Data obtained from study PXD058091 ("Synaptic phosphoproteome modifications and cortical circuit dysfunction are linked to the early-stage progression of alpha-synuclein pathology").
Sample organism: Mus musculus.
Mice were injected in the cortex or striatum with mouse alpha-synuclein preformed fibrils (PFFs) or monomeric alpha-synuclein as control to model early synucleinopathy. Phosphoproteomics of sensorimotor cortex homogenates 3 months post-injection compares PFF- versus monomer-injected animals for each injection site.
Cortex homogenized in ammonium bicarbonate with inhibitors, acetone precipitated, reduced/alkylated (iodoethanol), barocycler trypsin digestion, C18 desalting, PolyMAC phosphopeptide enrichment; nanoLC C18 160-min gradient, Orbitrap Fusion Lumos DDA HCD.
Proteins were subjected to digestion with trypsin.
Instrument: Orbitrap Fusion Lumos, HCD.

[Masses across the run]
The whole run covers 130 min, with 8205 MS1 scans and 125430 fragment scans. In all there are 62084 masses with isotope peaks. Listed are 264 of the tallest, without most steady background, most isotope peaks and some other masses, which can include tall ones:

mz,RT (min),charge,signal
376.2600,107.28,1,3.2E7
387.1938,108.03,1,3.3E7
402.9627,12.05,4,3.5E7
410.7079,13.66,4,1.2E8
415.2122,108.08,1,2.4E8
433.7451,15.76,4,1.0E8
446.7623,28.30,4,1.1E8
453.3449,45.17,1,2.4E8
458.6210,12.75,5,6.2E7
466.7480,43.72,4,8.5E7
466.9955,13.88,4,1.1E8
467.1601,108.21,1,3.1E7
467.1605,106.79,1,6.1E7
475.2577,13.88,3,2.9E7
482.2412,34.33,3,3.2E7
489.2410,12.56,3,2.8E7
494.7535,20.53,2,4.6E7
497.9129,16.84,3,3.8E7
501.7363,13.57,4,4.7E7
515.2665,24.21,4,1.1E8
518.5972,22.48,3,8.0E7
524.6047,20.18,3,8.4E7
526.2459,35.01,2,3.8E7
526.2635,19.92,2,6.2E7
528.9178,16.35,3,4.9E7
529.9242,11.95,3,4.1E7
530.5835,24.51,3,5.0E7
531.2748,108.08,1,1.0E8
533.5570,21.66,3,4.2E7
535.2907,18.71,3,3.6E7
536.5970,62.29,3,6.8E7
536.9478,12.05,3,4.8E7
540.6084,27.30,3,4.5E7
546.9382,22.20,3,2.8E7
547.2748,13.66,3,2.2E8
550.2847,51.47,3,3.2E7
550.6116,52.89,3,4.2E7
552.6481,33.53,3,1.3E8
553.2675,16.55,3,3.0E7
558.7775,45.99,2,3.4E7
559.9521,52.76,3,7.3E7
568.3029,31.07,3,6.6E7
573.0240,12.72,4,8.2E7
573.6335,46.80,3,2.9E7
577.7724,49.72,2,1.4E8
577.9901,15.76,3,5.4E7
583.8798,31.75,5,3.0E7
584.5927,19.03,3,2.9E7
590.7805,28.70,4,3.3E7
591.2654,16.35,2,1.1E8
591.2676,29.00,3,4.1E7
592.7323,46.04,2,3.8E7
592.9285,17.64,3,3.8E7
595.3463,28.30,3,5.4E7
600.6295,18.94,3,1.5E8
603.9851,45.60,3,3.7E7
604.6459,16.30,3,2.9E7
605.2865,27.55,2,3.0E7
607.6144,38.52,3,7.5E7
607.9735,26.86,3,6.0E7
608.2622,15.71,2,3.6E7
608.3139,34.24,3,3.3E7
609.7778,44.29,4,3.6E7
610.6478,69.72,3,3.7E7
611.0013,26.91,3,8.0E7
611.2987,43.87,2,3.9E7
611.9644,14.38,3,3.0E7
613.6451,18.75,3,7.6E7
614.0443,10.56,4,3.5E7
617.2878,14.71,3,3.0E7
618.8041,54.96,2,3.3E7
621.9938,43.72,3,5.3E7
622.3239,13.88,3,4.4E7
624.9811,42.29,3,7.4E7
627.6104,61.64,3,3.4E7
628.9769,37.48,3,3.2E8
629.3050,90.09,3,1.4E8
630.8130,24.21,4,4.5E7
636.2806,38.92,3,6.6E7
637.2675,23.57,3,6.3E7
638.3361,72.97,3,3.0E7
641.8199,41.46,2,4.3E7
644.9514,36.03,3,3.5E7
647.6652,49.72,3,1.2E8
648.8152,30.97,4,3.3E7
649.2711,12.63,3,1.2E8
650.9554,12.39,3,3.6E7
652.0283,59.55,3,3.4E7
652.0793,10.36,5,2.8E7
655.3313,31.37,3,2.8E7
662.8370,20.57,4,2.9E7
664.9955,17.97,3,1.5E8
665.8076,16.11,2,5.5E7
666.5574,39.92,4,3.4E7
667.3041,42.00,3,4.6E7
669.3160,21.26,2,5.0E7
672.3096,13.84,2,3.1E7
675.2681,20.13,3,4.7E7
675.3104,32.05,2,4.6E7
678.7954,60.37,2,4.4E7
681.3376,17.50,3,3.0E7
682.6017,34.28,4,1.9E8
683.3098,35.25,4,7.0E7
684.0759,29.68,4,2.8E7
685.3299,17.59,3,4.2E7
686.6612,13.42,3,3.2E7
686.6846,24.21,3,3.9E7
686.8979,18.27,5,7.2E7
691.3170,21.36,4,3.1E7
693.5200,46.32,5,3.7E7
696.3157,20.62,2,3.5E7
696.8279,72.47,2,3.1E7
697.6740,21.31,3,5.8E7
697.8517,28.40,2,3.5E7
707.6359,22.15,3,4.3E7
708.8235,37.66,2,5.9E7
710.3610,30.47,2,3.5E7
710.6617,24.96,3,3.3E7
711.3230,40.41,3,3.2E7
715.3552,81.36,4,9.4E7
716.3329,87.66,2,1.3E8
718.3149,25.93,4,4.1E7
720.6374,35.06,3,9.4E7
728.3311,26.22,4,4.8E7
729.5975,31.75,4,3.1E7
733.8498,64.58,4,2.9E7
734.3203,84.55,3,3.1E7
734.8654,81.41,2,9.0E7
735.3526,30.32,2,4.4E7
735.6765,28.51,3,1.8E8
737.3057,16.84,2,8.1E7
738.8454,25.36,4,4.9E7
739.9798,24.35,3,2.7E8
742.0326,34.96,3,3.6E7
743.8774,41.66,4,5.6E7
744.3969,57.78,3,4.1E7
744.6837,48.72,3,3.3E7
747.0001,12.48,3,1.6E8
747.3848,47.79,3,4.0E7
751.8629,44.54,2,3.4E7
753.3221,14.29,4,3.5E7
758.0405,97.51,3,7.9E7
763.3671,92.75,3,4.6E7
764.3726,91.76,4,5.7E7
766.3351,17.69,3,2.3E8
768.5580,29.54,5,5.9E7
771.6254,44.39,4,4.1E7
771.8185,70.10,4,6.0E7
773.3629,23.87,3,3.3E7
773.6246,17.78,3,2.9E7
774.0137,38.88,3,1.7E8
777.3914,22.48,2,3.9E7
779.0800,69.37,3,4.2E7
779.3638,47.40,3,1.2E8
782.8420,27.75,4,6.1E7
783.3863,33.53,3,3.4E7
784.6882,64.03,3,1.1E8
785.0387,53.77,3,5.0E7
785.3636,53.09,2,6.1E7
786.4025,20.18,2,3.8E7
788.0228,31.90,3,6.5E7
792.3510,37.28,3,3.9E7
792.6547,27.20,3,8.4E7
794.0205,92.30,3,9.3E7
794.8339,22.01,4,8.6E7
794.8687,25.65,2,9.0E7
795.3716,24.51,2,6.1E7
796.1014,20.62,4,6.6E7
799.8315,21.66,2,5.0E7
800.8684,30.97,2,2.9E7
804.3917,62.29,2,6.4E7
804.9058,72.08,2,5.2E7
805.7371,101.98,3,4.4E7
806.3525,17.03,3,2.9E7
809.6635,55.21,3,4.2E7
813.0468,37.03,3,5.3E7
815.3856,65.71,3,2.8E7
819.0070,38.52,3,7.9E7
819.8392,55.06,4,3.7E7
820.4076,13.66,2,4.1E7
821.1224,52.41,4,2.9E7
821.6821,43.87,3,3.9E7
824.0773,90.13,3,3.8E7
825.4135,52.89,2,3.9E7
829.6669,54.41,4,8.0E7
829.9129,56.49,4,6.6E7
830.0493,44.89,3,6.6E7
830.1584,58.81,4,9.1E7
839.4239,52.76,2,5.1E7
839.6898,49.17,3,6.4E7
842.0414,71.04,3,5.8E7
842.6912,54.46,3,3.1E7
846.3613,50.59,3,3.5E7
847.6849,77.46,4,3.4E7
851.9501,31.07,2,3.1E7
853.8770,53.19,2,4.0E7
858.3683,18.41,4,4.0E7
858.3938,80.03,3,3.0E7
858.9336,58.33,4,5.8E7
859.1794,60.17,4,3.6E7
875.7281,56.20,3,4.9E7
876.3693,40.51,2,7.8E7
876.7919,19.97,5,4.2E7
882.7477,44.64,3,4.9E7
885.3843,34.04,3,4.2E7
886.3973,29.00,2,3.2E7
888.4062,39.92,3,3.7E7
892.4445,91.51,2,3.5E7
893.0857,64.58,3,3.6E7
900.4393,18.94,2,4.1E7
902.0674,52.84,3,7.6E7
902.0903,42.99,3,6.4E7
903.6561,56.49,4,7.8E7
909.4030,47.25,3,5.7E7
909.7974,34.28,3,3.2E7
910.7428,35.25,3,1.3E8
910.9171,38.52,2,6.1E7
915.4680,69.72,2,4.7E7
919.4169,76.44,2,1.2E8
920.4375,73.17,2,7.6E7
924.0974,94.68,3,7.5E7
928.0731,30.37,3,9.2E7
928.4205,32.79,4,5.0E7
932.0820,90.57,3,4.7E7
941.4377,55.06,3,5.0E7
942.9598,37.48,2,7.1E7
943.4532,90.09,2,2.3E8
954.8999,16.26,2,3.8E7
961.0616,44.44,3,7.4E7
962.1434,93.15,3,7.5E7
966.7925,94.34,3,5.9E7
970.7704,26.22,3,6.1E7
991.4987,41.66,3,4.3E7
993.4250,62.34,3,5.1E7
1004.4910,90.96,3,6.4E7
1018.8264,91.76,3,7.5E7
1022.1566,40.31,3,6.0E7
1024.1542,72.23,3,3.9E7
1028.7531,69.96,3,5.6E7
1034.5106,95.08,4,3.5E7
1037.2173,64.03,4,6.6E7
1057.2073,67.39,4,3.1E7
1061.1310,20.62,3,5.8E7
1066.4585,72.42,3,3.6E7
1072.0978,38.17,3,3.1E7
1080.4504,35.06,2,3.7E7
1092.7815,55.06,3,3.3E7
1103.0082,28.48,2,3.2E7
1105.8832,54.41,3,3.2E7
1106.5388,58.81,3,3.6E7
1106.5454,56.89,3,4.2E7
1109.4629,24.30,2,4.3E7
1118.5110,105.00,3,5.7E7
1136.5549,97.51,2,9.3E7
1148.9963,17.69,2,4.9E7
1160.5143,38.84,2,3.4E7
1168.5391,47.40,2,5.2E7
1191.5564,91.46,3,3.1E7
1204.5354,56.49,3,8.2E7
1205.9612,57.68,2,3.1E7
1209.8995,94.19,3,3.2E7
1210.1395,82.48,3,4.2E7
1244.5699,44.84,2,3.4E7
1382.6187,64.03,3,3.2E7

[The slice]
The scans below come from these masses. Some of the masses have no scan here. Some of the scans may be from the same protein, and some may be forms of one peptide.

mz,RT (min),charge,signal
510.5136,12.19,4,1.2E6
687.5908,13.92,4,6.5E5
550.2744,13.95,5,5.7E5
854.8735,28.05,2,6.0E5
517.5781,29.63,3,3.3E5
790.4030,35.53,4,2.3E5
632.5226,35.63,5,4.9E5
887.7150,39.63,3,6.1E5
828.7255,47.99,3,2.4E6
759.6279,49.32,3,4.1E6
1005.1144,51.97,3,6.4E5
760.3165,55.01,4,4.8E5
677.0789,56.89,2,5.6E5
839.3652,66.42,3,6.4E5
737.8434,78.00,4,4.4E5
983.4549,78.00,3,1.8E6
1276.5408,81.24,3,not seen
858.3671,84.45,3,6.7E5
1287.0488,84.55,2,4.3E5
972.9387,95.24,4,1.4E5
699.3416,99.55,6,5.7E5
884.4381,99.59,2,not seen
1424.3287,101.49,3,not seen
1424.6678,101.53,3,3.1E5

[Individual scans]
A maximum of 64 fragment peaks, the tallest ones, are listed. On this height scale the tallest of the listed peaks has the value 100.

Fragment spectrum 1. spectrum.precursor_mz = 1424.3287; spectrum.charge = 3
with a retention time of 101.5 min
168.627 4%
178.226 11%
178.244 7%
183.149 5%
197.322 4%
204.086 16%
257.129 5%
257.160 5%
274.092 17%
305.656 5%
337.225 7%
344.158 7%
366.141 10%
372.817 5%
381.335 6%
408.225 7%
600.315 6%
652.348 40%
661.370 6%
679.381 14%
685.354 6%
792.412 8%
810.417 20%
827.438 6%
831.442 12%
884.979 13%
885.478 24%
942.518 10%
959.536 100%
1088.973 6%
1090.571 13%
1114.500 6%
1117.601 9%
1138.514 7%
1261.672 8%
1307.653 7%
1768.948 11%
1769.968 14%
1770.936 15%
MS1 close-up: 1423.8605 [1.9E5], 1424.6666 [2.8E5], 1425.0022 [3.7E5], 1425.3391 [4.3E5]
Possible peptides: {"SQQQKPEEEAVS(ph)SSQS(ph)PTATEIPGPLGSGLMPPLPFFNK": "15%", "SQQQKPEEEAVSS(ph)SQS(ph)PTATEIPGPLGSGLMPPLPFFNK": "10%", "SQQQKPEEEAVSSS(ph)QS(ph)PTATEIPGPLGSGLMPPLPFFNK": "10%", "SQQQKPEEEAVSSSQS(ph)PTAT(ph)EIPGPLGSGLMPPLPFFNK": "5%", "another sequence or form": "60%"}
The site of the modification is ambiguous.
What each peak is (top candidate): y8+ (959.536), y5+ (652.348), y17++ iso1 (885.478), y17++ (884.979), y9+ (1090.571), y17+ (1768.948), y8-NH3+ (942.518), y3+ (408.225), b3+ (344.158), b10-NH3+ (1138.514), b5+ (600.315), internal-QK (257.160)

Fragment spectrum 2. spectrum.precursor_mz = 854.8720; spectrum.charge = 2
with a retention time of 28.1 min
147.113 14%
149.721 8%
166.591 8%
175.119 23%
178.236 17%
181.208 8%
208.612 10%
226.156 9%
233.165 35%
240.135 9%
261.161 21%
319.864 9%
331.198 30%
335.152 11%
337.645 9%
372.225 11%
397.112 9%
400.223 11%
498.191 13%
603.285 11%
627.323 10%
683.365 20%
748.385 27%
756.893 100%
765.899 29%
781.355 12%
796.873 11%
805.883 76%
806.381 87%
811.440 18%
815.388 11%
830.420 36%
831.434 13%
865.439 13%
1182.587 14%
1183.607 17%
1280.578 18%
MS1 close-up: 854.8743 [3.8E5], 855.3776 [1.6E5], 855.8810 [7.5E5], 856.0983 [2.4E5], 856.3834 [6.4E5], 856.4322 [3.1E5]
Possible peptides: {"FLEQSRS(ph)PSVS(ph)PSK": "75%", "FLEQS(ph)RSPSVS(ph)PSK": "10%", "another sequence or form": "15%"}
The site of the modification is ambiguous.
What each peak is (top candidate): prec-H3PO4++ iso1 (806.381), prec-H3PO4++ (805.883), b7-H3PO4+ (830.420), a2+ (233.165), y3+ (331.198), b2+ (261.161), y7-H3PO4+ (683.365), b11-H3PO4+ (1280.578), y1+ (147.113), y4+ (498.191), y7+ (781.355), y4-H3PO4+ (400.223)

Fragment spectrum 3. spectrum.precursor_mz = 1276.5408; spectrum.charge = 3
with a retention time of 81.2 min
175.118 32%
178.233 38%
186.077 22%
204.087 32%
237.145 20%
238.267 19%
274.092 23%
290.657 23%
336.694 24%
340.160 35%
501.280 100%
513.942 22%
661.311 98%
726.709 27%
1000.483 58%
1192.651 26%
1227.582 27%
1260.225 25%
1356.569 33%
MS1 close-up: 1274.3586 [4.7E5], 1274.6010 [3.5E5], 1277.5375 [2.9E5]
Possible peptides: {"GAEQDNPNQYSWGENYAASSGLMSTS(ph)PELC(cam)PTQR via the M+2 peak": "45%", "GAEQDNPNQYSWGENYAASSGLMS(ph)TSPELC(cam)PTQR via the M+2 peak": "10%", "another sequence or form": "45%"}
The site of the modification is ambiguous.
What each peak is (top candidate): y4+ (501.280), y5+ (661.311), y8+ (1000.483), internal-PNQ (340.160), y1+ (175.118)

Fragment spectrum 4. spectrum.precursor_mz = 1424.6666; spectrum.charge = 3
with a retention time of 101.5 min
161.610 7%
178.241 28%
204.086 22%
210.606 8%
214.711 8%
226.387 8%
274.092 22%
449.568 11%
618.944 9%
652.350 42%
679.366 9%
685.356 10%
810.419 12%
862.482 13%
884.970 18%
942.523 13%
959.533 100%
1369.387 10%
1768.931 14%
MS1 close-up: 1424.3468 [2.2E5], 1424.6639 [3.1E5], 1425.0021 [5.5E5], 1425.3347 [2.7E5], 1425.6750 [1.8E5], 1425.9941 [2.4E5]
Possible peptides: {"S(ph)QQQKPEEEAVSSSQS(ph)PTATEIPGPLGSGLMPPLPFFNK via the M+1 peak": "10%", "SQQQKPEEEAVS(ph)SSQS(ph)PTATEIPGPLGSGLMPPLPFFNK via the M+1 peak": "10%", "SQQQKPEEEAVSS(ph)SQS(ph)PTATEIPGPLGSGLMPPLPFFNK via the M+1 peak": "5%", "SQQQKPEEEAVSSS(ph)QS(ph)PTATEIPGPLGSGLMPPLPFFNK via the M+1 peak": "5%", "another sequence or form": "70%"}
The site of the modification is ambiguous.
What each peak is (top candidate): y8+ (959.533), y5+ (652.350), y17++ (884.970), y17+ (1768.931), y7+ (862.482), y8-NH3+ (942.523)

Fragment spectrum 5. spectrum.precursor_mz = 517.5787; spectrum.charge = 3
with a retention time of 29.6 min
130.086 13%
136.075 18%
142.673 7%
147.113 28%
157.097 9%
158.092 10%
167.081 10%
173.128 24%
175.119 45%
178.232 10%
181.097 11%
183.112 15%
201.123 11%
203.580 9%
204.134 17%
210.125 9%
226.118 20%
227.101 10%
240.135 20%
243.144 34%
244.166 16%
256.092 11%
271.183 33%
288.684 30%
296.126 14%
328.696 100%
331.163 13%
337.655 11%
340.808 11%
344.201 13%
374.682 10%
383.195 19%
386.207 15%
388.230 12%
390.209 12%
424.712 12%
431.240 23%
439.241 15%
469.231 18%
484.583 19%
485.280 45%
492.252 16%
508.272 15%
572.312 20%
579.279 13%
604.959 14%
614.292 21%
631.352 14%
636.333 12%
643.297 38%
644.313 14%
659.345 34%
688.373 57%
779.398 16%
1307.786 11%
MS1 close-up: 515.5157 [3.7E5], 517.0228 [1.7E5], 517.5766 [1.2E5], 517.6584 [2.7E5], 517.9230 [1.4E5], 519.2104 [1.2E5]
Possible peptides: {"VTNAIS(ph)PESSPGVGR": "98%"}
What each peak is: y5+ (485.280), y1+ (175.119), y7+ (659.345), y5++ (243.144), a2+ (173.128), y6+ (572.312), b4+ (386.207), b2-H2O+ (183.112), y4+ (388.230), b2+ (201.123), y1-NH3+ (158.092)

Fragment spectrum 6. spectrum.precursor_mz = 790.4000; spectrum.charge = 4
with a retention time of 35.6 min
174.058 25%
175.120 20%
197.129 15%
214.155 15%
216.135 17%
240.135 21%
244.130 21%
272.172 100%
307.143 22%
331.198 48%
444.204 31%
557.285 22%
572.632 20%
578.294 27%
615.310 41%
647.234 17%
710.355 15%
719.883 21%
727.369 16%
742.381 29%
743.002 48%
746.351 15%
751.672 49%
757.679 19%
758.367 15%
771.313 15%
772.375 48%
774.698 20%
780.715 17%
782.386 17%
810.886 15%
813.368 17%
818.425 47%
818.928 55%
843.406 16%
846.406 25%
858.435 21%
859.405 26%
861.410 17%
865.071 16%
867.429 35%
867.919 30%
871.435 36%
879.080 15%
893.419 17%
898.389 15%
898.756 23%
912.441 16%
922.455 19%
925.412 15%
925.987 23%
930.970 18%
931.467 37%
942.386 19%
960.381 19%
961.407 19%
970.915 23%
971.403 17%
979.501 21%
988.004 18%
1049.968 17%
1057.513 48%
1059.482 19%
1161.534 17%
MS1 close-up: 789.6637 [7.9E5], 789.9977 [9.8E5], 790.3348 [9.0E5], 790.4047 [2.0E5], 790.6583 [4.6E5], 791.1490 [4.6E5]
Possible peptides: {"QLQQQREEKEQHGLQLQGEVSQLHC(cam)K": "90%"}
What each peak is: y9+ (1057.513), y6+ (772.375), y16++ (931.467), y7+ (871.435), y15++ (867.429), y3+ (444.204), b14+++ (578.294), y4+ (557.285), y2+ (307.143), b14-NH3++ (858.435), b15-NH3++ (922.455), b15++ (930.970), a2+ (214.155)

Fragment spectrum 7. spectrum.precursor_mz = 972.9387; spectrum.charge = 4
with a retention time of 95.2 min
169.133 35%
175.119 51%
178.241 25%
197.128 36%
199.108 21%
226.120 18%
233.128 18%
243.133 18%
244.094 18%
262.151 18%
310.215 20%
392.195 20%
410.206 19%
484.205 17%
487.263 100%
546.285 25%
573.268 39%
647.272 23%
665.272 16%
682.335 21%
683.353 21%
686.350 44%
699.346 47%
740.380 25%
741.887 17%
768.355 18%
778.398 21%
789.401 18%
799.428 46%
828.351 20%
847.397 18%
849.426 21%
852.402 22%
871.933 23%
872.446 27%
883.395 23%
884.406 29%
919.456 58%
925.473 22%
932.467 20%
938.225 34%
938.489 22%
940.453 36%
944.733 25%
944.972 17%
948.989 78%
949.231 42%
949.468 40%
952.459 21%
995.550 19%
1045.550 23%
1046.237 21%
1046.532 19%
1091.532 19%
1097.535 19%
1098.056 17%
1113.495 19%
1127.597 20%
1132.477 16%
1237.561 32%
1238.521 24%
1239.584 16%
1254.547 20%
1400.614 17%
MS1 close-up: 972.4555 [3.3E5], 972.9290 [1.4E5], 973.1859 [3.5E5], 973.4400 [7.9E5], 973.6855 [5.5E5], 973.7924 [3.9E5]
Possible peptides: {"ESGLDYYPPSQYLLPVLEQDGAENTQDS(ph)PDGPASR": "90%"}
What each peak is: y5+ (487.263), y1+ (175.119), y7+ (699.346), internal-PPSQYL (686.350), internal-PPSQY (573.268), b11+ (1237.561), b6-H2O+ (647.272), y9-H3PO4+ (883.395), b7+ (828.351), internal-LPV (310.215), internal-PPSQ (410.206), y2+ (262.151), internal-GPA (226.120), y8-H3PO4+ (768.355), internal-DGA (244.094), b12+ (1400.614), b5-H2O+ (484.205), b6+ (665.272)

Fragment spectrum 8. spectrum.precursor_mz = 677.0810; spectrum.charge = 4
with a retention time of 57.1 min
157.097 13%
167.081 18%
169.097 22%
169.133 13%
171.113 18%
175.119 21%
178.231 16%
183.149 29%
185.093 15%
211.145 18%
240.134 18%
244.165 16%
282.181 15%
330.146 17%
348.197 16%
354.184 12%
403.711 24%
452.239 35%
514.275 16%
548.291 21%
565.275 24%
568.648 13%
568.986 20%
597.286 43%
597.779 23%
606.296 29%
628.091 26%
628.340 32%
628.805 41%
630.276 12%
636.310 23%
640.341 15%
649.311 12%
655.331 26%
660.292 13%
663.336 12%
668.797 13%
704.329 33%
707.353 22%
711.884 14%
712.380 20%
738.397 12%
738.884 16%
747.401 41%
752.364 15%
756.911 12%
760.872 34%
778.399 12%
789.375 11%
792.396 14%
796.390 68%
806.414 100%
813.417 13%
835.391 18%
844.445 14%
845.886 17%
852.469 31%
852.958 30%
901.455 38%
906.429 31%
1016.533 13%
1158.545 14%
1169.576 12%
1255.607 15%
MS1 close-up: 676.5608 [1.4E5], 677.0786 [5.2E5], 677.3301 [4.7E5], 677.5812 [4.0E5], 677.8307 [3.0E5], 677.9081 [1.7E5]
Possible peptides: {"VAAGHELQPLAIVDQRPSS(ph)RASS(ph)R": "20%", "VAAGHELQPLAIVDQRPS(ph)SRASS(ph)R": "20%", "VAAGHELQPLAIVDQRPSSRAS(ph)S(ph)R": "15%", "VAAGHELQPLAIVDQRPS(ph)S(ph)RASSR": "15%", "another sequence or form": "30%"}
The site of the modification is ambiguous.
What each peak is (top candidate): b8+ (806.414), y14-H3PO4++ (796.390), y10-H3PO4++ (597.286), y16-H3PO4++ (901.455), b9++ (452.239), y13-H3PO4++ (760.872), y12-H3PO4++ (704.329), b18+++ (628.340), b8++ (403.711), b6+ (565.275), y1+ (175.119), b2+ (171.113), internal-PLA (282.181), b10+ (1016.533), b8-NH3+ (789.375)

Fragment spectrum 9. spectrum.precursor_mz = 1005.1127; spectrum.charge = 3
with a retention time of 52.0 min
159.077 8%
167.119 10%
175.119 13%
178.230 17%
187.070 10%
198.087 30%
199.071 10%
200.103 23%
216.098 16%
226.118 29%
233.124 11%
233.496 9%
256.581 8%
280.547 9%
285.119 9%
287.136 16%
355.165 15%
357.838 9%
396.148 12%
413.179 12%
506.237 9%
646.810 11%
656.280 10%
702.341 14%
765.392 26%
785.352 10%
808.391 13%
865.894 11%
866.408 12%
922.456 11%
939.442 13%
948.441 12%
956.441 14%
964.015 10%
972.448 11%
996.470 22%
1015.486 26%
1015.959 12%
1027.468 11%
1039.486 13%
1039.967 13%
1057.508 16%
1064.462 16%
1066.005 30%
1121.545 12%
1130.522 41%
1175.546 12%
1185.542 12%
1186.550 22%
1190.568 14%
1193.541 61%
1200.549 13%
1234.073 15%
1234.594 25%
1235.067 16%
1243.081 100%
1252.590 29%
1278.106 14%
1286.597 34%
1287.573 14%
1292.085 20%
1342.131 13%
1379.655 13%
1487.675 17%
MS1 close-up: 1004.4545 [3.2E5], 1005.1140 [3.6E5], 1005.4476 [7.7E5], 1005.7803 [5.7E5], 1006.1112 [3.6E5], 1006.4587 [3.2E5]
Possible peptides: {"GSAQSPQETGEISRPQS(ph)PESDRDIFGAS": "85%", "GSAQSPQETGEIS(ph)RPQSPESDRDIFGAS": "5%"}
The site of the modification is ambiguous.
What each peak is (top candidate): y23-H3PO4++ (1243.081), y11+ (1193.541), y21-H3PO4++ (1130.522), y24-H3PO4++ (1286.597), b3-H2O+ (198.087), y20-H3PO4++ (1066.005), internal-PQ (226.118), y19-H3PO4++ (1015.486), y7+ (765.392), internal-AQ (200.103), y23++ (1292.085), y14-H3PO4+ (1487.675), internal-SAQ (287.136), b3+ (216.098), y19++ (1064.462), internal-PQE (355.165), b12+ (1185.542), b5-H2O+ (413.179), y11-H2O+ (1175.546), prec-H3PO4+++ (972.448), y17-H3PO4++ (922.456), y16-H3PO4++ (865.894), b8+ (785.352), y2-H2O+ (159.077)

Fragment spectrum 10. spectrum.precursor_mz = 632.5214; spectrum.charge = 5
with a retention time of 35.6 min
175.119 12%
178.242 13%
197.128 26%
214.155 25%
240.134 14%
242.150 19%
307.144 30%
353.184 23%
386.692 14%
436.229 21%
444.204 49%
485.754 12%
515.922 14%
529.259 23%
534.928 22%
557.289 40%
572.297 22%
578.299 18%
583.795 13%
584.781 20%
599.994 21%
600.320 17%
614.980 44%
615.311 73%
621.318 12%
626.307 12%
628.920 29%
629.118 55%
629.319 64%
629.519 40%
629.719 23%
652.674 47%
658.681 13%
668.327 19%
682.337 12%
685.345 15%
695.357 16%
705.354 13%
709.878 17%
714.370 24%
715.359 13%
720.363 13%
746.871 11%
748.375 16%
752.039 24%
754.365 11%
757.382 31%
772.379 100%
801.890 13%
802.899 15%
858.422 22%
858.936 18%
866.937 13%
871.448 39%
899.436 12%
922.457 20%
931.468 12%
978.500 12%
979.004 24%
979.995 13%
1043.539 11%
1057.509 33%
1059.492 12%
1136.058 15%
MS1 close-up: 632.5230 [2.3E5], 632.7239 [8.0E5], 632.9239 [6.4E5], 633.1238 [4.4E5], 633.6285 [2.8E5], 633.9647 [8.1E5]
The same neutral mass as scan 6, at another charge and at about the same time. Shared peaks include that scan's b14+++, y2+, y3+, y4+, y6+, y7+, y9+ and y16++.
Possible peptides: {"QLQQQREEKEQHGLQLQGEVSQLHC(cam)K": "90%"}
What each peak is: y6+ (772.379), prec-NH3^5 iso1 (629.319), prec-NH3^5 (629.118), y3+ (444.204), prec-NH3^5 iso2 (629.519), y4+ (557.289), y7+ (871.448), y9+ (1057.509), y2+ (307.144), prec-H2O^5 (628.920), a2+ (214.155), b16-NH3++ (979.004), prec-NH3^5 iso3 (629.719), y9++ (529.259), b3-NH3+ (353.184), b14-NH3++ (858.422), y7++ (436.229), y10-NH3++ (584.781), b15-NH3++ (922.457), b2+ (242.150), y5-NH3+ (668.327), b14+++ (578.299), y15-NH3++ (858.936), y5+ (685.345), b19-NH3++ (1136.058), y6++ (386.692), b16+++ (658.681), y12-NH3++ (705.354), b13-NH3++ (801.890), b14++ (866.937), b18+++ (720.363), y16+++ (621.318), b16-H2O++ (978.500), y16++ (931.468), y6-H2O+ (754.365)

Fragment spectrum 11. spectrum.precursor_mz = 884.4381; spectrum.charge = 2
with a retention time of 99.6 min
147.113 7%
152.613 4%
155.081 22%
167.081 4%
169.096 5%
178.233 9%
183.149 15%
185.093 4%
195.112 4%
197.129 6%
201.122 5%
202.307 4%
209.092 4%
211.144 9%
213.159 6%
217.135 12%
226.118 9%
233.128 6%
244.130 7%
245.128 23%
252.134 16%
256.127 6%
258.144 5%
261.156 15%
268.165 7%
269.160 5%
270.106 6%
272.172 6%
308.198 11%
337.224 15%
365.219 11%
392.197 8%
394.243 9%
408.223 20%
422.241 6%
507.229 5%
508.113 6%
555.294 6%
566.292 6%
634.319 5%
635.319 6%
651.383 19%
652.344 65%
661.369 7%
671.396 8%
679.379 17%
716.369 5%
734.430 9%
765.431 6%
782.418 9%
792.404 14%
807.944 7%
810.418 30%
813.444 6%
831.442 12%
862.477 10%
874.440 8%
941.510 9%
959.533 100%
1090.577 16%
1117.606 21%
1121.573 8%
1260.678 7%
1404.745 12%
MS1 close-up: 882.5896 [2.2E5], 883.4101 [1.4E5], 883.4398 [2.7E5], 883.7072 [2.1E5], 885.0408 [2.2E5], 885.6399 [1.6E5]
Possible peptides: {"GPLGS(ph)GLM(ox)PPLPFFNK": "95%"}
What each peak is: y8+ (959.533), y5+ (652.344), b2+ (155.081), y3+ (408.223), y2+ (261.156), internal-PPL (308.198), y7+ (862.477), internal-PFF (392.197), b3+ (268.165), y1+ (147.113), y2-NH3+ (244.130), y4+ (555.294), y6+ (765.431), y5-NH3+ (635.319)

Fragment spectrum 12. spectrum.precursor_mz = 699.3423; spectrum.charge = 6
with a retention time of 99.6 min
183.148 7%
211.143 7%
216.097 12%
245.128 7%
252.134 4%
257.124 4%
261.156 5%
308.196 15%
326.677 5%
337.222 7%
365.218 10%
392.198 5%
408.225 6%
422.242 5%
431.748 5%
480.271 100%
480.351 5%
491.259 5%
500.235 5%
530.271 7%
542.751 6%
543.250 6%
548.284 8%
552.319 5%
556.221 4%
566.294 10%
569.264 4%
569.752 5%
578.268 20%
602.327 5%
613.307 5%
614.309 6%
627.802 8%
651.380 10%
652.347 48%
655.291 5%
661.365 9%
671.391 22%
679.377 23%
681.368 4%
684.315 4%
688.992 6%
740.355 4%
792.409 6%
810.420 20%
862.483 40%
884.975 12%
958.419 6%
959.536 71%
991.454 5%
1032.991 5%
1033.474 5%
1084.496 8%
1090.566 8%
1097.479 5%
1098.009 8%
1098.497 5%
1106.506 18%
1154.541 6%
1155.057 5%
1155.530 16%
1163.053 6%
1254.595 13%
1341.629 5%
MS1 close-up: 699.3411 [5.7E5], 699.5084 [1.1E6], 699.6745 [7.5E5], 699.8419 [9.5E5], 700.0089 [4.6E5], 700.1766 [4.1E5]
Against scan 11, the neutral mass is about 2423.15 Da heavier. Recurring here: that scan's y2+, y3+, y5+, y7+ and y8+.
Possible peptides: {"SQQQKPEEEAVSSSQS(ph)PTATEIPGPLGSGLMPPLPFFNK": "55%", "SQQQKPEEEAVSSS(ph)QSPTATEIPGPLGSGLMPPLPFFNK": "15%", "SQQQKPEEEAVSS(ph)SQSPTATEIPGPLGSGLMPPLPFFNK": "10%", "another sequence or form": "20%"}
The site of the modification is ambiguous.
What each peak is (top candidate): y8++ (480.271), y8+ (959.536), y5+ (652.347), y7+ (862.483), b10++ (578.268), b21-H3PO4++ (1106.506), b10+ (1155.530), internal-PPL (308.196), b11+ (1254.595), y17++ (884.975), b2+ (216.097), internal-IPGP (365.218), y9+ (1090.566), b11++ (627.802), b9+ (1084.496), internal-PF (245.128), internal-IP-CO (183.148), internal-IP (211.143), b9++ iso1 (543.250), b22-H3PO4++ (1163.053), b9++ (542.751), y3+ (408.225), y10++ (602.327), b10-NH3++ (569.752), b19-H3PO4++ (991.454), y5++ (326.677), internal-PEEEAV (655.291), b12+ (1341.629), internal-PPLPF (552.319), internal-PFF (392.198), y2+ (261.156), internal-PTATE (500.235), internal-PGPLG (422.242), y7++ (431.748), internal-QQ (257.124), internal-PGP (252.134), internal-PEEEA (556.221), b10-H2O++ (569.264)

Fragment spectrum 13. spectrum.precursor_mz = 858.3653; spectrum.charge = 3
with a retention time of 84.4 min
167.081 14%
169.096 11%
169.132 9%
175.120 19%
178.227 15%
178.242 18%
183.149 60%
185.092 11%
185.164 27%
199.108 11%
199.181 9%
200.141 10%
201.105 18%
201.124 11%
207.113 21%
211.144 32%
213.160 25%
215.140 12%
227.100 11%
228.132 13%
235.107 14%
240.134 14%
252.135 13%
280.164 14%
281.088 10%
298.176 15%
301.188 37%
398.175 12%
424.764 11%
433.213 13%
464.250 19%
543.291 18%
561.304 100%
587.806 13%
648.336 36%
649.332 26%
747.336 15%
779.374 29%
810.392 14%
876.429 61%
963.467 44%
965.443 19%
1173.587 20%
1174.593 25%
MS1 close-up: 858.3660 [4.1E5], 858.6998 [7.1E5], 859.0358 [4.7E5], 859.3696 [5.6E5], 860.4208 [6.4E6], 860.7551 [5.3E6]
Possible peptides: {"YAYFN(deam)GC(cam)S(ph)SPTAPLSPMSPPGYK": "60%", "YAYFNGC(cam)SS(ph)PTAPLSPMSPPGYK via the M+1 peak": "20%", "YAYFNGC(cam)S(ph)SPTAPLSPMSPPGYK via the M+1 peak": "5%", "YAYFNGC(cam)SSPT(ph)APLSPMSPPGYK via the M+1 peak": "5%"}
What each peak is (top candidate): y5+ (561.304), y8+ (876.429), y9+ (963.467), y6+ (648.336), y7+ (779.374), y11+ iso1 (1174.593), a2+ (207.113), y11+ (1173.587), y4+ (464.250), internal-PLS (298.176), b2+ (235.107), internal-PLS-H2O (280.164), internal-PPG (252.135), b3+ (398.175)

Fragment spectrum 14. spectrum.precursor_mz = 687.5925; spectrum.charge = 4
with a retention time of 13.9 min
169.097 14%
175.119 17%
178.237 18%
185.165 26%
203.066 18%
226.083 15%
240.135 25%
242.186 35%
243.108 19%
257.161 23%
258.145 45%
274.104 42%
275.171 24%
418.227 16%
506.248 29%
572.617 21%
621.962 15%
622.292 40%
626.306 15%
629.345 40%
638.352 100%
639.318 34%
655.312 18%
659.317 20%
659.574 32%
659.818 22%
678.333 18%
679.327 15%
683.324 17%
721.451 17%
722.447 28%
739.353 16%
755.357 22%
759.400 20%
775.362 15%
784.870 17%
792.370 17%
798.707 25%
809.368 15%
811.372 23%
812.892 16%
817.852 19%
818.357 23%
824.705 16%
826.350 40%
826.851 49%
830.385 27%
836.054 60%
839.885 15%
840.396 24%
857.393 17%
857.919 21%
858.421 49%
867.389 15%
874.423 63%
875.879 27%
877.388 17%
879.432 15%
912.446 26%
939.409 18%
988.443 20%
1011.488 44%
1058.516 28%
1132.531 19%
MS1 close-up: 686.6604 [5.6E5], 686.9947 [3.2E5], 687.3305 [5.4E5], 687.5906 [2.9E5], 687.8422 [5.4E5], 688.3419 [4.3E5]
Possible peptides: {"LKNQSESHKQAEENLHDQVQEQK": "90%"}
What each peak is: y7+ (874.423), y21+++ (836.054), y2-NH3+ (258.145), y8+ (1011.488), b2+ (242.186), y22++++ iso1 (659.574), y8++ (506.248), y15++ (912.446), y2+ (275.171), y2-H2O+ (257.161), b13++ (755.357), y22++++ (659.317), y6+ (759.400), y19++ (1132.531), y17+++ (683.324), y7-NH3+ (857.393), b19+++ (739.353), y14-NH3++ (839.885), y13-H2O++ (775.362)

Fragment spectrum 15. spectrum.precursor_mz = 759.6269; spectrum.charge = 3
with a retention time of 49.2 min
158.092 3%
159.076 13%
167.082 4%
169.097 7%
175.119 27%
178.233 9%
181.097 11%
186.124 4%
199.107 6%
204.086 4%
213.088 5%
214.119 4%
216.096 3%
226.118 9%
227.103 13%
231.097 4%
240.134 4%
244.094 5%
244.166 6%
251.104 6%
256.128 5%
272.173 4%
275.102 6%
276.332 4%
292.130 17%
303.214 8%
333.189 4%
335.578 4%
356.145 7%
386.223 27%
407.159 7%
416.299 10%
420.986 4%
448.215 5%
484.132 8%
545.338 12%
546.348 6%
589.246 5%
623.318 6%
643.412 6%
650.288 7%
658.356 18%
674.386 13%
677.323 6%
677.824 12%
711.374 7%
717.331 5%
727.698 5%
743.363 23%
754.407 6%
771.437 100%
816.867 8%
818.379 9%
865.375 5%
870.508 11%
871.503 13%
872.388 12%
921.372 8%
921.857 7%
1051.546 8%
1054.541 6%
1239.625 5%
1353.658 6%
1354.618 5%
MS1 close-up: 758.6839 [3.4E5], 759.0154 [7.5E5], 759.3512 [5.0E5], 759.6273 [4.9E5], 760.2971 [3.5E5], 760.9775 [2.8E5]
Possible peptides: {"SAYQDYDS(ph)DS(ph)DVPEELKR": "30%", "SAYQDY(ph)DSDS(ph)DVPEELKR": "25%", "SAY(ph)QDYDSDS(ph)DVPEELKR": "20%", "SAYQDY(ph)DS(ph)DSDVPEELKR": "10%", "another sequence or form": "15%"}
The site of the modification is ambiguous.
What each peak is (top candidate): y6+ (771.437), y6++ (386.223), y1+ (175.119), b2+ (159.076), y5+ (674.386), y4+ (545.338), y7+ (870.508), y3+ (416.299), y2+ (303.214), internal-PEE (356.145), internal-YQD (407.159), y9-H3PO4+ (1054.541), y6-NH3+ (754.407), y1-NH3+ (158.092)

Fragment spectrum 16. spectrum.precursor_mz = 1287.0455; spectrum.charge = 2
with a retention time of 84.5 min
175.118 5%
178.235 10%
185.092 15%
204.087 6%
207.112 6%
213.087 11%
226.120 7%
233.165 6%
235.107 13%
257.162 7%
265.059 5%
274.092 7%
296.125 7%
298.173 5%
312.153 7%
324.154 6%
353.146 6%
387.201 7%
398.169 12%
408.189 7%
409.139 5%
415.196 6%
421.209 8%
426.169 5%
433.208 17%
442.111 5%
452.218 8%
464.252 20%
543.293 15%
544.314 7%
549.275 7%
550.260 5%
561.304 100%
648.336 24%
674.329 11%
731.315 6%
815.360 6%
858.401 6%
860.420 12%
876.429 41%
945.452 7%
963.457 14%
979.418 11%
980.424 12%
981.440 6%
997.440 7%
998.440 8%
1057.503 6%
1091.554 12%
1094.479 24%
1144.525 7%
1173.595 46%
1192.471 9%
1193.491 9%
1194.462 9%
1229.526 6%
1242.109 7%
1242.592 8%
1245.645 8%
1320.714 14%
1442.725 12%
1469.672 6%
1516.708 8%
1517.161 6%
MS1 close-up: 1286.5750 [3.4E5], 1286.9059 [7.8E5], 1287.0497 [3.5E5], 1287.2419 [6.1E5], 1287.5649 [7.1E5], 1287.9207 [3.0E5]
Possible peptides: {"YAYFN(deam)GC(cam)S(ph)SPTAPLSPMSPPGYK": "70%", "YAYFNGC(cam)SS(ph)PTAPLSPMSPPGYK via the M+1 peak": "15%", "another sequence or form": "15%"}
What each peak is (top candidate): y5+ (561.304), y11+ (1173.595), y8+ (876.429), y6+ (648.336), y4+ (464.252), internal-SP (185.092), y9+ (963.457), b2+ (235.107), y14+ (1442.725), b3+ (398.169), y9-H2O+ (945.452), a2+ (207.112), internal-PPGY (415.196), internal-PLS (298.173)

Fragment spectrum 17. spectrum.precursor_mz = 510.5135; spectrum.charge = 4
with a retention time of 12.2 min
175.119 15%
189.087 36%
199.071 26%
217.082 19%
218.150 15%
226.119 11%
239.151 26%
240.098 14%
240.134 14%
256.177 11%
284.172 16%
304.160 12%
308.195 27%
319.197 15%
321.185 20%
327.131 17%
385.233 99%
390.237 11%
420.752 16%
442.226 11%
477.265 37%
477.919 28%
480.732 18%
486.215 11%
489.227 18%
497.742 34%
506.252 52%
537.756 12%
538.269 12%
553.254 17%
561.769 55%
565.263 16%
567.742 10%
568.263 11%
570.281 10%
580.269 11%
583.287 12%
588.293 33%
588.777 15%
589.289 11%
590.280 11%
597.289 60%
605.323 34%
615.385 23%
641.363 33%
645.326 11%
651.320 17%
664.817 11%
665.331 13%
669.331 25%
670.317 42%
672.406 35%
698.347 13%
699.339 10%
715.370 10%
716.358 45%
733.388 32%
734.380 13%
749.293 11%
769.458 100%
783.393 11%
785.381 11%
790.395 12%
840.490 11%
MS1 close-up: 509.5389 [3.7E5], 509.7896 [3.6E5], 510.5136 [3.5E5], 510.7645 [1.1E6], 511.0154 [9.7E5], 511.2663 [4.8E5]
Possible peptides: {"SKQQHQEQQALQQSATAK": "99%"}
What each peak is: b10++ (597.289), b9++ (561.769), prec-NH3++++ (506.252), y7-NH3+ (716.358), y5+ (477.265), b8++ (497.742), y6+ (605.323), y6-NH3+ (588.293), y7+ (733.388), b8-NH3++ (489.227), b9-NH3++ (553.254), b10-NH3++ (588.777), y2+ (218.150), y3+ (319.197), b11-NH3++ (645.326), y4+ (390.237), y7-H2O+ (715.370)

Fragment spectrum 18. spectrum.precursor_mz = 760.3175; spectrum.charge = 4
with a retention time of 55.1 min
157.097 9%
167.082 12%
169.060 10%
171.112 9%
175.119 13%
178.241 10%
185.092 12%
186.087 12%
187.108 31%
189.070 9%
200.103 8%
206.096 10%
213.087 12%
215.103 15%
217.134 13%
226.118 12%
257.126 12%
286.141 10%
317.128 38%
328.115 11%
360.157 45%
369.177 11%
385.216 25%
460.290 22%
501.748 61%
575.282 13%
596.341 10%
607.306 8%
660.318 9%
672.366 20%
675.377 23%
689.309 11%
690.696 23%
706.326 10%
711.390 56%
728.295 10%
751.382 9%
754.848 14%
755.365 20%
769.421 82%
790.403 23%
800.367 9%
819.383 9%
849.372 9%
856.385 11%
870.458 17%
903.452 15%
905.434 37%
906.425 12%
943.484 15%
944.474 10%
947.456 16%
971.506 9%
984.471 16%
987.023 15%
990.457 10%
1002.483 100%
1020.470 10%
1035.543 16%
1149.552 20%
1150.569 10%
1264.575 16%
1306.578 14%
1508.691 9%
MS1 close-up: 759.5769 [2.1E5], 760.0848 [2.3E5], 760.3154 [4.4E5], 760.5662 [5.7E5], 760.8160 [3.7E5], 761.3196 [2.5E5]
Possible peptides: {"MGQAGS(ph)TIS(ph)NSHAQPFDFPDDSQNAKK": "20%", "MGQAGS(ph)TISNS(ph)HAQPFDFPDDSQNAKK": "20%", "MGQAGSTIS(ph)NS(ph)HAQPFDFPDDSQNAKK": "15%", "MGQAGST(ph)ISNS(ph)HAQPFDFPDDSQNAKK": "10%", "another sequence or form": "35%"}
The site of the modification is ambiguous.
What each peak is (top candidate): y9+ (1002.483), y9++ (501.748), internal-PFD (360.157), b3+ (317.128), y8+ (905.434), y6+ (675.377), y7+ (790.403), y4+ (460.290), y10+ (1149.552), y9-H2O+ (984.471), y11+ (1264.575), y13++ (754.848), y10++ (575.282), internal-GQA (257.126), internal-PDD (328.115), y12++ (706.326), b2+ (189.070), y13+ (1508.691)

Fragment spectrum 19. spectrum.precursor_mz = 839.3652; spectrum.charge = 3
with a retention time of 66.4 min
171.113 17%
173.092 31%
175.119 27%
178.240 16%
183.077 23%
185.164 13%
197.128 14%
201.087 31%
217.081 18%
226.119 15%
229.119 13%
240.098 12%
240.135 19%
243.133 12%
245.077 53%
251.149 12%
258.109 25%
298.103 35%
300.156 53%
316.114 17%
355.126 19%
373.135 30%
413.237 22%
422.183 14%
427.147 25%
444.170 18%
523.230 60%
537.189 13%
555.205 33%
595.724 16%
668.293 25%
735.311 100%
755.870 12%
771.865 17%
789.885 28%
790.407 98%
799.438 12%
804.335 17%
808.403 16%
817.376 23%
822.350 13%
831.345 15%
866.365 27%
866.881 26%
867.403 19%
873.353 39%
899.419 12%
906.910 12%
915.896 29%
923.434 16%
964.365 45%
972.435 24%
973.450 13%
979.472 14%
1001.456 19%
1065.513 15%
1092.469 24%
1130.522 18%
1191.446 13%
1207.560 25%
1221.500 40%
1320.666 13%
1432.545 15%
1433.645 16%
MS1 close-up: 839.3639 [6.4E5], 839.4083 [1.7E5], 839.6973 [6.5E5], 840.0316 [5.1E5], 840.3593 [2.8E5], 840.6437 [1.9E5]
Possible peptides: {"EADEQLVAEVIEKC(cam)S(ph)PDTC(cam)SR": "99%"}
What each peak is: y6+ (735.311), y4+ (523.230), internal-VAE (300.156), internal-DE (245.077), y8-H3PO4+ (964.365), y10-H3PO4+ (1221.500), b3-H2O+ (298.103), b5-H2O+ (555.205), b2+ (201.087), a2+ (173.092), internal-DEQ (373.135), y15++ (915.896), y1+ (175.119), y14++ (866.365), b6-H2O+ (668.293), b4-H2O+ (427.147), internal-EQ (258.109), y16++ (972.435), b2-H2O+ (183.077), y14-H3PO4++ (817.376), internal-LVAE (413.237), internal-DEQ-H2O (355.126), internal-DT (217.081), internal-ADEQ (444.170), b3+ (316.114), internal-VA (171.113), y7-H3PO4+ (804.335), y9++ (595.724), y12-H3PO4+ (1433.645), y3+ (422.183), internal-EV (229.119), internal-EQ-H2O (240.098), internal-IE (243.133)

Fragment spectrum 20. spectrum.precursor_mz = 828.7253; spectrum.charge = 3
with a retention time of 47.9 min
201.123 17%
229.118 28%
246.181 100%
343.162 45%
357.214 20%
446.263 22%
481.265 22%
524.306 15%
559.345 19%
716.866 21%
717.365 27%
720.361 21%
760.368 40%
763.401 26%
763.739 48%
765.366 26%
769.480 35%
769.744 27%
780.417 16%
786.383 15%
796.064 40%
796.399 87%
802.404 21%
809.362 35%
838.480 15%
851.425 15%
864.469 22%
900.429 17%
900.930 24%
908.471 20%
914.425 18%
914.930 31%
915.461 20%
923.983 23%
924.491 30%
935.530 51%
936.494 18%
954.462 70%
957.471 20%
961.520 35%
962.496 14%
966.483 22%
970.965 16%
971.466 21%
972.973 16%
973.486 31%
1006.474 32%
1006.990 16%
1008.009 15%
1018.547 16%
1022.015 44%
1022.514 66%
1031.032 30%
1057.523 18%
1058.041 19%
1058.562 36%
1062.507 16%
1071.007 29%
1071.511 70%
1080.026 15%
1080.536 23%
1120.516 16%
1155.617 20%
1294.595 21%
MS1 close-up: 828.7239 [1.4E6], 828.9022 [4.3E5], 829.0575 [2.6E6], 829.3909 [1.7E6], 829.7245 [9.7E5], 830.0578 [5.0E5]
Possible peptides: {"LDNVGETRS(ph)PQDRS(ph)PILAEVK": "90%", "LDNVGET(ph)RSPQDRS(ph)PILAEVK": "10%"}
The site of the modification is ambiguous.
What each peak is (top candidate): y2+ (246.181), prec-H3PO4+++ iso1 (796.399), b9-H3PO4+ (954.462), y18++ (1071.511), y18-H3PO4++ (1022.514), b3+ (343.162), prec-H3PO4+++ (796.064), y7+ (769.480), b14-H3PO4++ (809.362), b18-H3PO4++ (1006.474), b16-H3PO4++ iso1 (914.930), b19-H3PO4++ (1071.007), b2+ (229.118), y12++ iso1 (717.365), y4+ (446.263), b12-H3PO4+ (1294.595), b17-H3PO4++ iso1 (971.466), y12++ (716.866), y3-H2O+ (357.214), y5+ (559.345), b16-H3PO4++ (914.425), y8+ (936.494), a2+ (201.123), y18-H2O++ (1062.507), b17-H3PO4++ (970.965), y17-H3PO4++ (972.973), internal-PILAE (524.306)

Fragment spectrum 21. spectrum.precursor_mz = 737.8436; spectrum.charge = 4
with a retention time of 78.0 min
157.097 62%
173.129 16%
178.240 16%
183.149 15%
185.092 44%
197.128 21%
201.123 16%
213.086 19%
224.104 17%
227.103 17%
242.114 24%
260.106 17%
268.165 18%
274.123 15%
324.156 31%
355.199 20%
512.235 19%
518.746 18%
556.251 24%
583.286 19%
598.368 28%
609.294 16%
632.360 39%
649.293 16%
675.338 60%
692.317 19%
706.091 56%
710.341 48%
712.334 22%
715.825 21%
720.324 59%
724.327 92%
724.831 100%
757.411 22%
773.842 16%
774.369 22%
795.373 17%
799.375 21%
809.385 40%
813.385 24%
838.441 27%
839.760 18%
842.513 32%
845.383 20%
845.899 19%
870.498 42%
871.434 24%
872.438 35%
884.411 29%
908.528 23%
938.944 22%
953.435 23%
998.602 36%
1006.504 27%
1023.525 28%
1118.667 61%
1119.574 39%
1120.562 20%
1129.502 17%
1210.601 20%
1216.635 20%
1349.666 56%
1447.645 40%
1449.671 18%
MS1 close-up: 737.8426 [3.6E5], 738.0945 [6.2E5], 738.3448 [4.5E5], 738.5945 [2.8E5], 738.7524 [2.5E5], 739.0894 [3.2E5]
Possible peptides: {"SPPVAMETASTGMAAVPDALDHS(ph)PSSTLK": "90%"}
What each peak is: y13++ iso1 (724.831), y13++ (724.327), a2+ (157.097), y13-H3PO4++ (675.338), y13-H3PO4+ (1349.666), b2+ (185.092), y15++ (809.385), y13+ (1447.645), y6+ (632.360), b9+ (884.411), y8-H3PO4+ (838.441), b8+ (813.385), b10-H2O+ (953.435), b7+ (712.334), y18++ (938.944), y13-NH3++ (715.825), y7+ (799.375), b6+ (583.286), internal-PDALD (512.235), internal-PVA (268.165), internal-GMA (260.106), b12+ (1129.502), b8-H2O+ (795.373), internal-PDALDH (649.293), internal-MAA (274.123)

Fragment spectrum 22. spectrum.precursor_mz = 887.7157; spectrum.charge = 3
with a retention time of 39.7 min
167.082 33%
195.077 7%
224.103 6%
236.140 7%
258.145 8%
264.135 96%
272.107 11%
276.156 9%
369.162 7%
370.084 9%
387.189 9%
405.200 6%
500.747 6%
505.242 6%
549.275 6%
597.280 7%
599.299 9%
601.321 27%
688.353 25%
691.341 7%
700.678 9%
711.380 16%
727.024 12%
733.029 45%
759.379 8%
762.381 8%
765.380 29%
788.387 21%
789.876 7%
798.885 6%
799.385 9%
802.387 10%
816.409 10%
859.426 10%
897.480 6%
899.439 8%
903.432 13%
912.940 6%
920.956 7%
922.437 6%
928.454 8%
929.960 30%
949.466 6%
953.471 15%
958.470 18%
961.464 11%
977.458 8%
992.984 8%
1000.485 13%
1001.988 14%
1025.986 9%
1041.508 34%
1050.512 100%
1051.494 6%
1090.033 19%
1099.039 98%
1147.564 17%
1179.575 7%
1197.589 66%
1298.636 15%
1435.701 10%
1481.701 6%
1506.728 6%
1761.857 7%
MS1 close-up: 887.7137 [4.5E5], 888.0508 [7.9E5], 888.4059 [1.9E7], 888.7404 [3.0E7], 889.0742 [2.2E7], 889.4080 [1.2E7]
Possible peptides: {"ATS(ph)PSSSVSGDFDDGHHSVPTPGPSR": "30%", "ATSPS(ph)SSVSGDFDDGHHSVPTPGPSR": "10%", "AT(ph)SPSSSVSGDFDDGHHSVPTPGPSR": "5%", "another sequence or form": "55%"}
The site of the modification is ambiguous.
What each peak is (top candidate): y7+ (711.380), y9+ (897.480)

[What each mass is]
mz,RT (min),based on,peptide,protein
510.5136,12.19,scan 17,SKQQHQEQQALQQSATAK,Eea1
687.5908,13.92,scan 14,LKNQSESHKQAEENLHDQVQEQK,Eea1
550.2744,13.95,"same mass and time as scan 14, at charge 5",LKNQSESHKQAEENLHDQVQEQK,Eea1
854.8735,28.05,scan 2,FLEQSRS(ph)PSVS(ph)PSK (site uncertain),Vps50
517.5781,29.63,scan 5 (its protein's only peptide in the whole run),VTNAIS(ph)PESSPGVGR,Pcm1 (rests on one peptide)
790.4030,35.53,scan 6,QLQQQREEKEQHGLQLQGEVSQLHC(cam)K,Eea1
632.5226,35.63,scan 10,QLQQQREEKEQHGLQLQGEVSQLHC(cam)K,Eea1
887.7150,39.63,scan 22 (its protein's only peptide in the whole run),ATS(ph)PSSSVSGDFDDGHHSVPTPGPSR (only a guess),"Pbrm1, if the peptide is right (rests on one peptide)"
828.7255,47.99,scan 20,LDNVGETRS(ph)PQDRS(ph)PILAEVK (site uncertain),Kcnh1
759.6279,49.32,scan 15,SAYQDYDS(ph)DS(ph)DVPEELKR (site uncertain),Vps50
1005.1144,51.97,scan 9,GSAQSPQETGEISRPQS(ph)PESDRDIFGAS (site uncertain),Kcnh1
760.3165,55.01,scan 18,MGQAGS(ph)TIS(ph)NSHAQPFDFPDDSQNAKK (only a guess),"Gja1, if the peptide is right"
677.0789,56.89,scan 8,VAAGHELQPLAIVDQRPSS(ph)RASS(ph)R (only a guess),"Gja1, if the peptide is right"
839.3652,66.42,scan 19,EADEQLVAEVIEKC(cam)S(ph)PDTC(cam)SR,Tacc1
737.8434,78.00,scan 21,SPPVAMETASTGMAAVPDALDHS(ph)PSSTLK,Rtn1
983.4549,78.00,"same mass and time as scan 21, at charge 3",SPPVAMETASTGMAAVPDALDHS(ph)PSSTLK,Rtn1
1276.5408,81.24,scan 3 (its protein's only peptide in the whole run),GAEQDNPNQYSWGENYAASSGLMSTS(ph)PELC(cam)PTQR via the M+2 peak (only a guess),"Pank4, if the peptide is right (rests on one peptide)"
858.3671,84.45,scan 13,YAYFN(deam)GC(cam)S(ph)SPTAPLSPMSPPGYK (modification uncertain),Gja1
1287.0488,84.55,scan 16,YAYFN(deam)GC(cam)S(ph)SPTAPLSPMSPPGYK (modification uncertain),Gja1
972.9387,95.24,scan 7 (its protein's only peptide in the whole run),ESGLDYYPPSQYLLPVLEQDGAENTQDS(ph)PDGPASR,Lrsam1 (rests on one peptide)
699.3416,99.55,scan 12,SQQQKPEEEAVSSSQS(ph)PTATEIPGPLGSGLMPPLPFFNK (site uncertain),Rtn1
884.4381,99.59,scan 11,GPLGS(ph)GLM(ox)PPLPFFNK,Rtn1
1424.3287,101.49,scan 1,SQQQKPEEEAVS(ph)SSQS(ph)PTATEIPGPLGSGLMPPLPFFNK (only a guess),"Rtn1, if the peptide is right"
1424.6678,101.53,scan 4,S(ph)QQQKPEEEAVSSSQS(ph)PTATEIPGPLGSGLMPPLPFFNK via the M+1 peak (only a guess),"Rtn1, if the peptide is right"

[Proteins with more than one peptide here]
- Scans 2 and 15: 2 peptides of Syndetin (Vps50, Q8CI71). These scans cover residues 488-501 and 552-569 of its 964 residues.
- Scans 6, 10, 14 and 17: 3 peptides of Early endosome antigen 1 (Eea1, Q8BL66). These scans cover residues 397-422, 486-503 and 584-606 of its 1411 residues.
- Scans 9 and 20: 2 peptides of Voltage-gated delayed rectifier potassium channel KCNH1 (Kcnh1, Q60603). These scans cover residues 891-911 and 962-989 of its 989 residues.
- Scans 11, 12 and 21: 3 peptides of Reticulon-1 (Rtn1, Q8K0T0). These scans cover residues 70-98 and 552-590 of its 780 residues. Scans 1 and 4 may belong here too.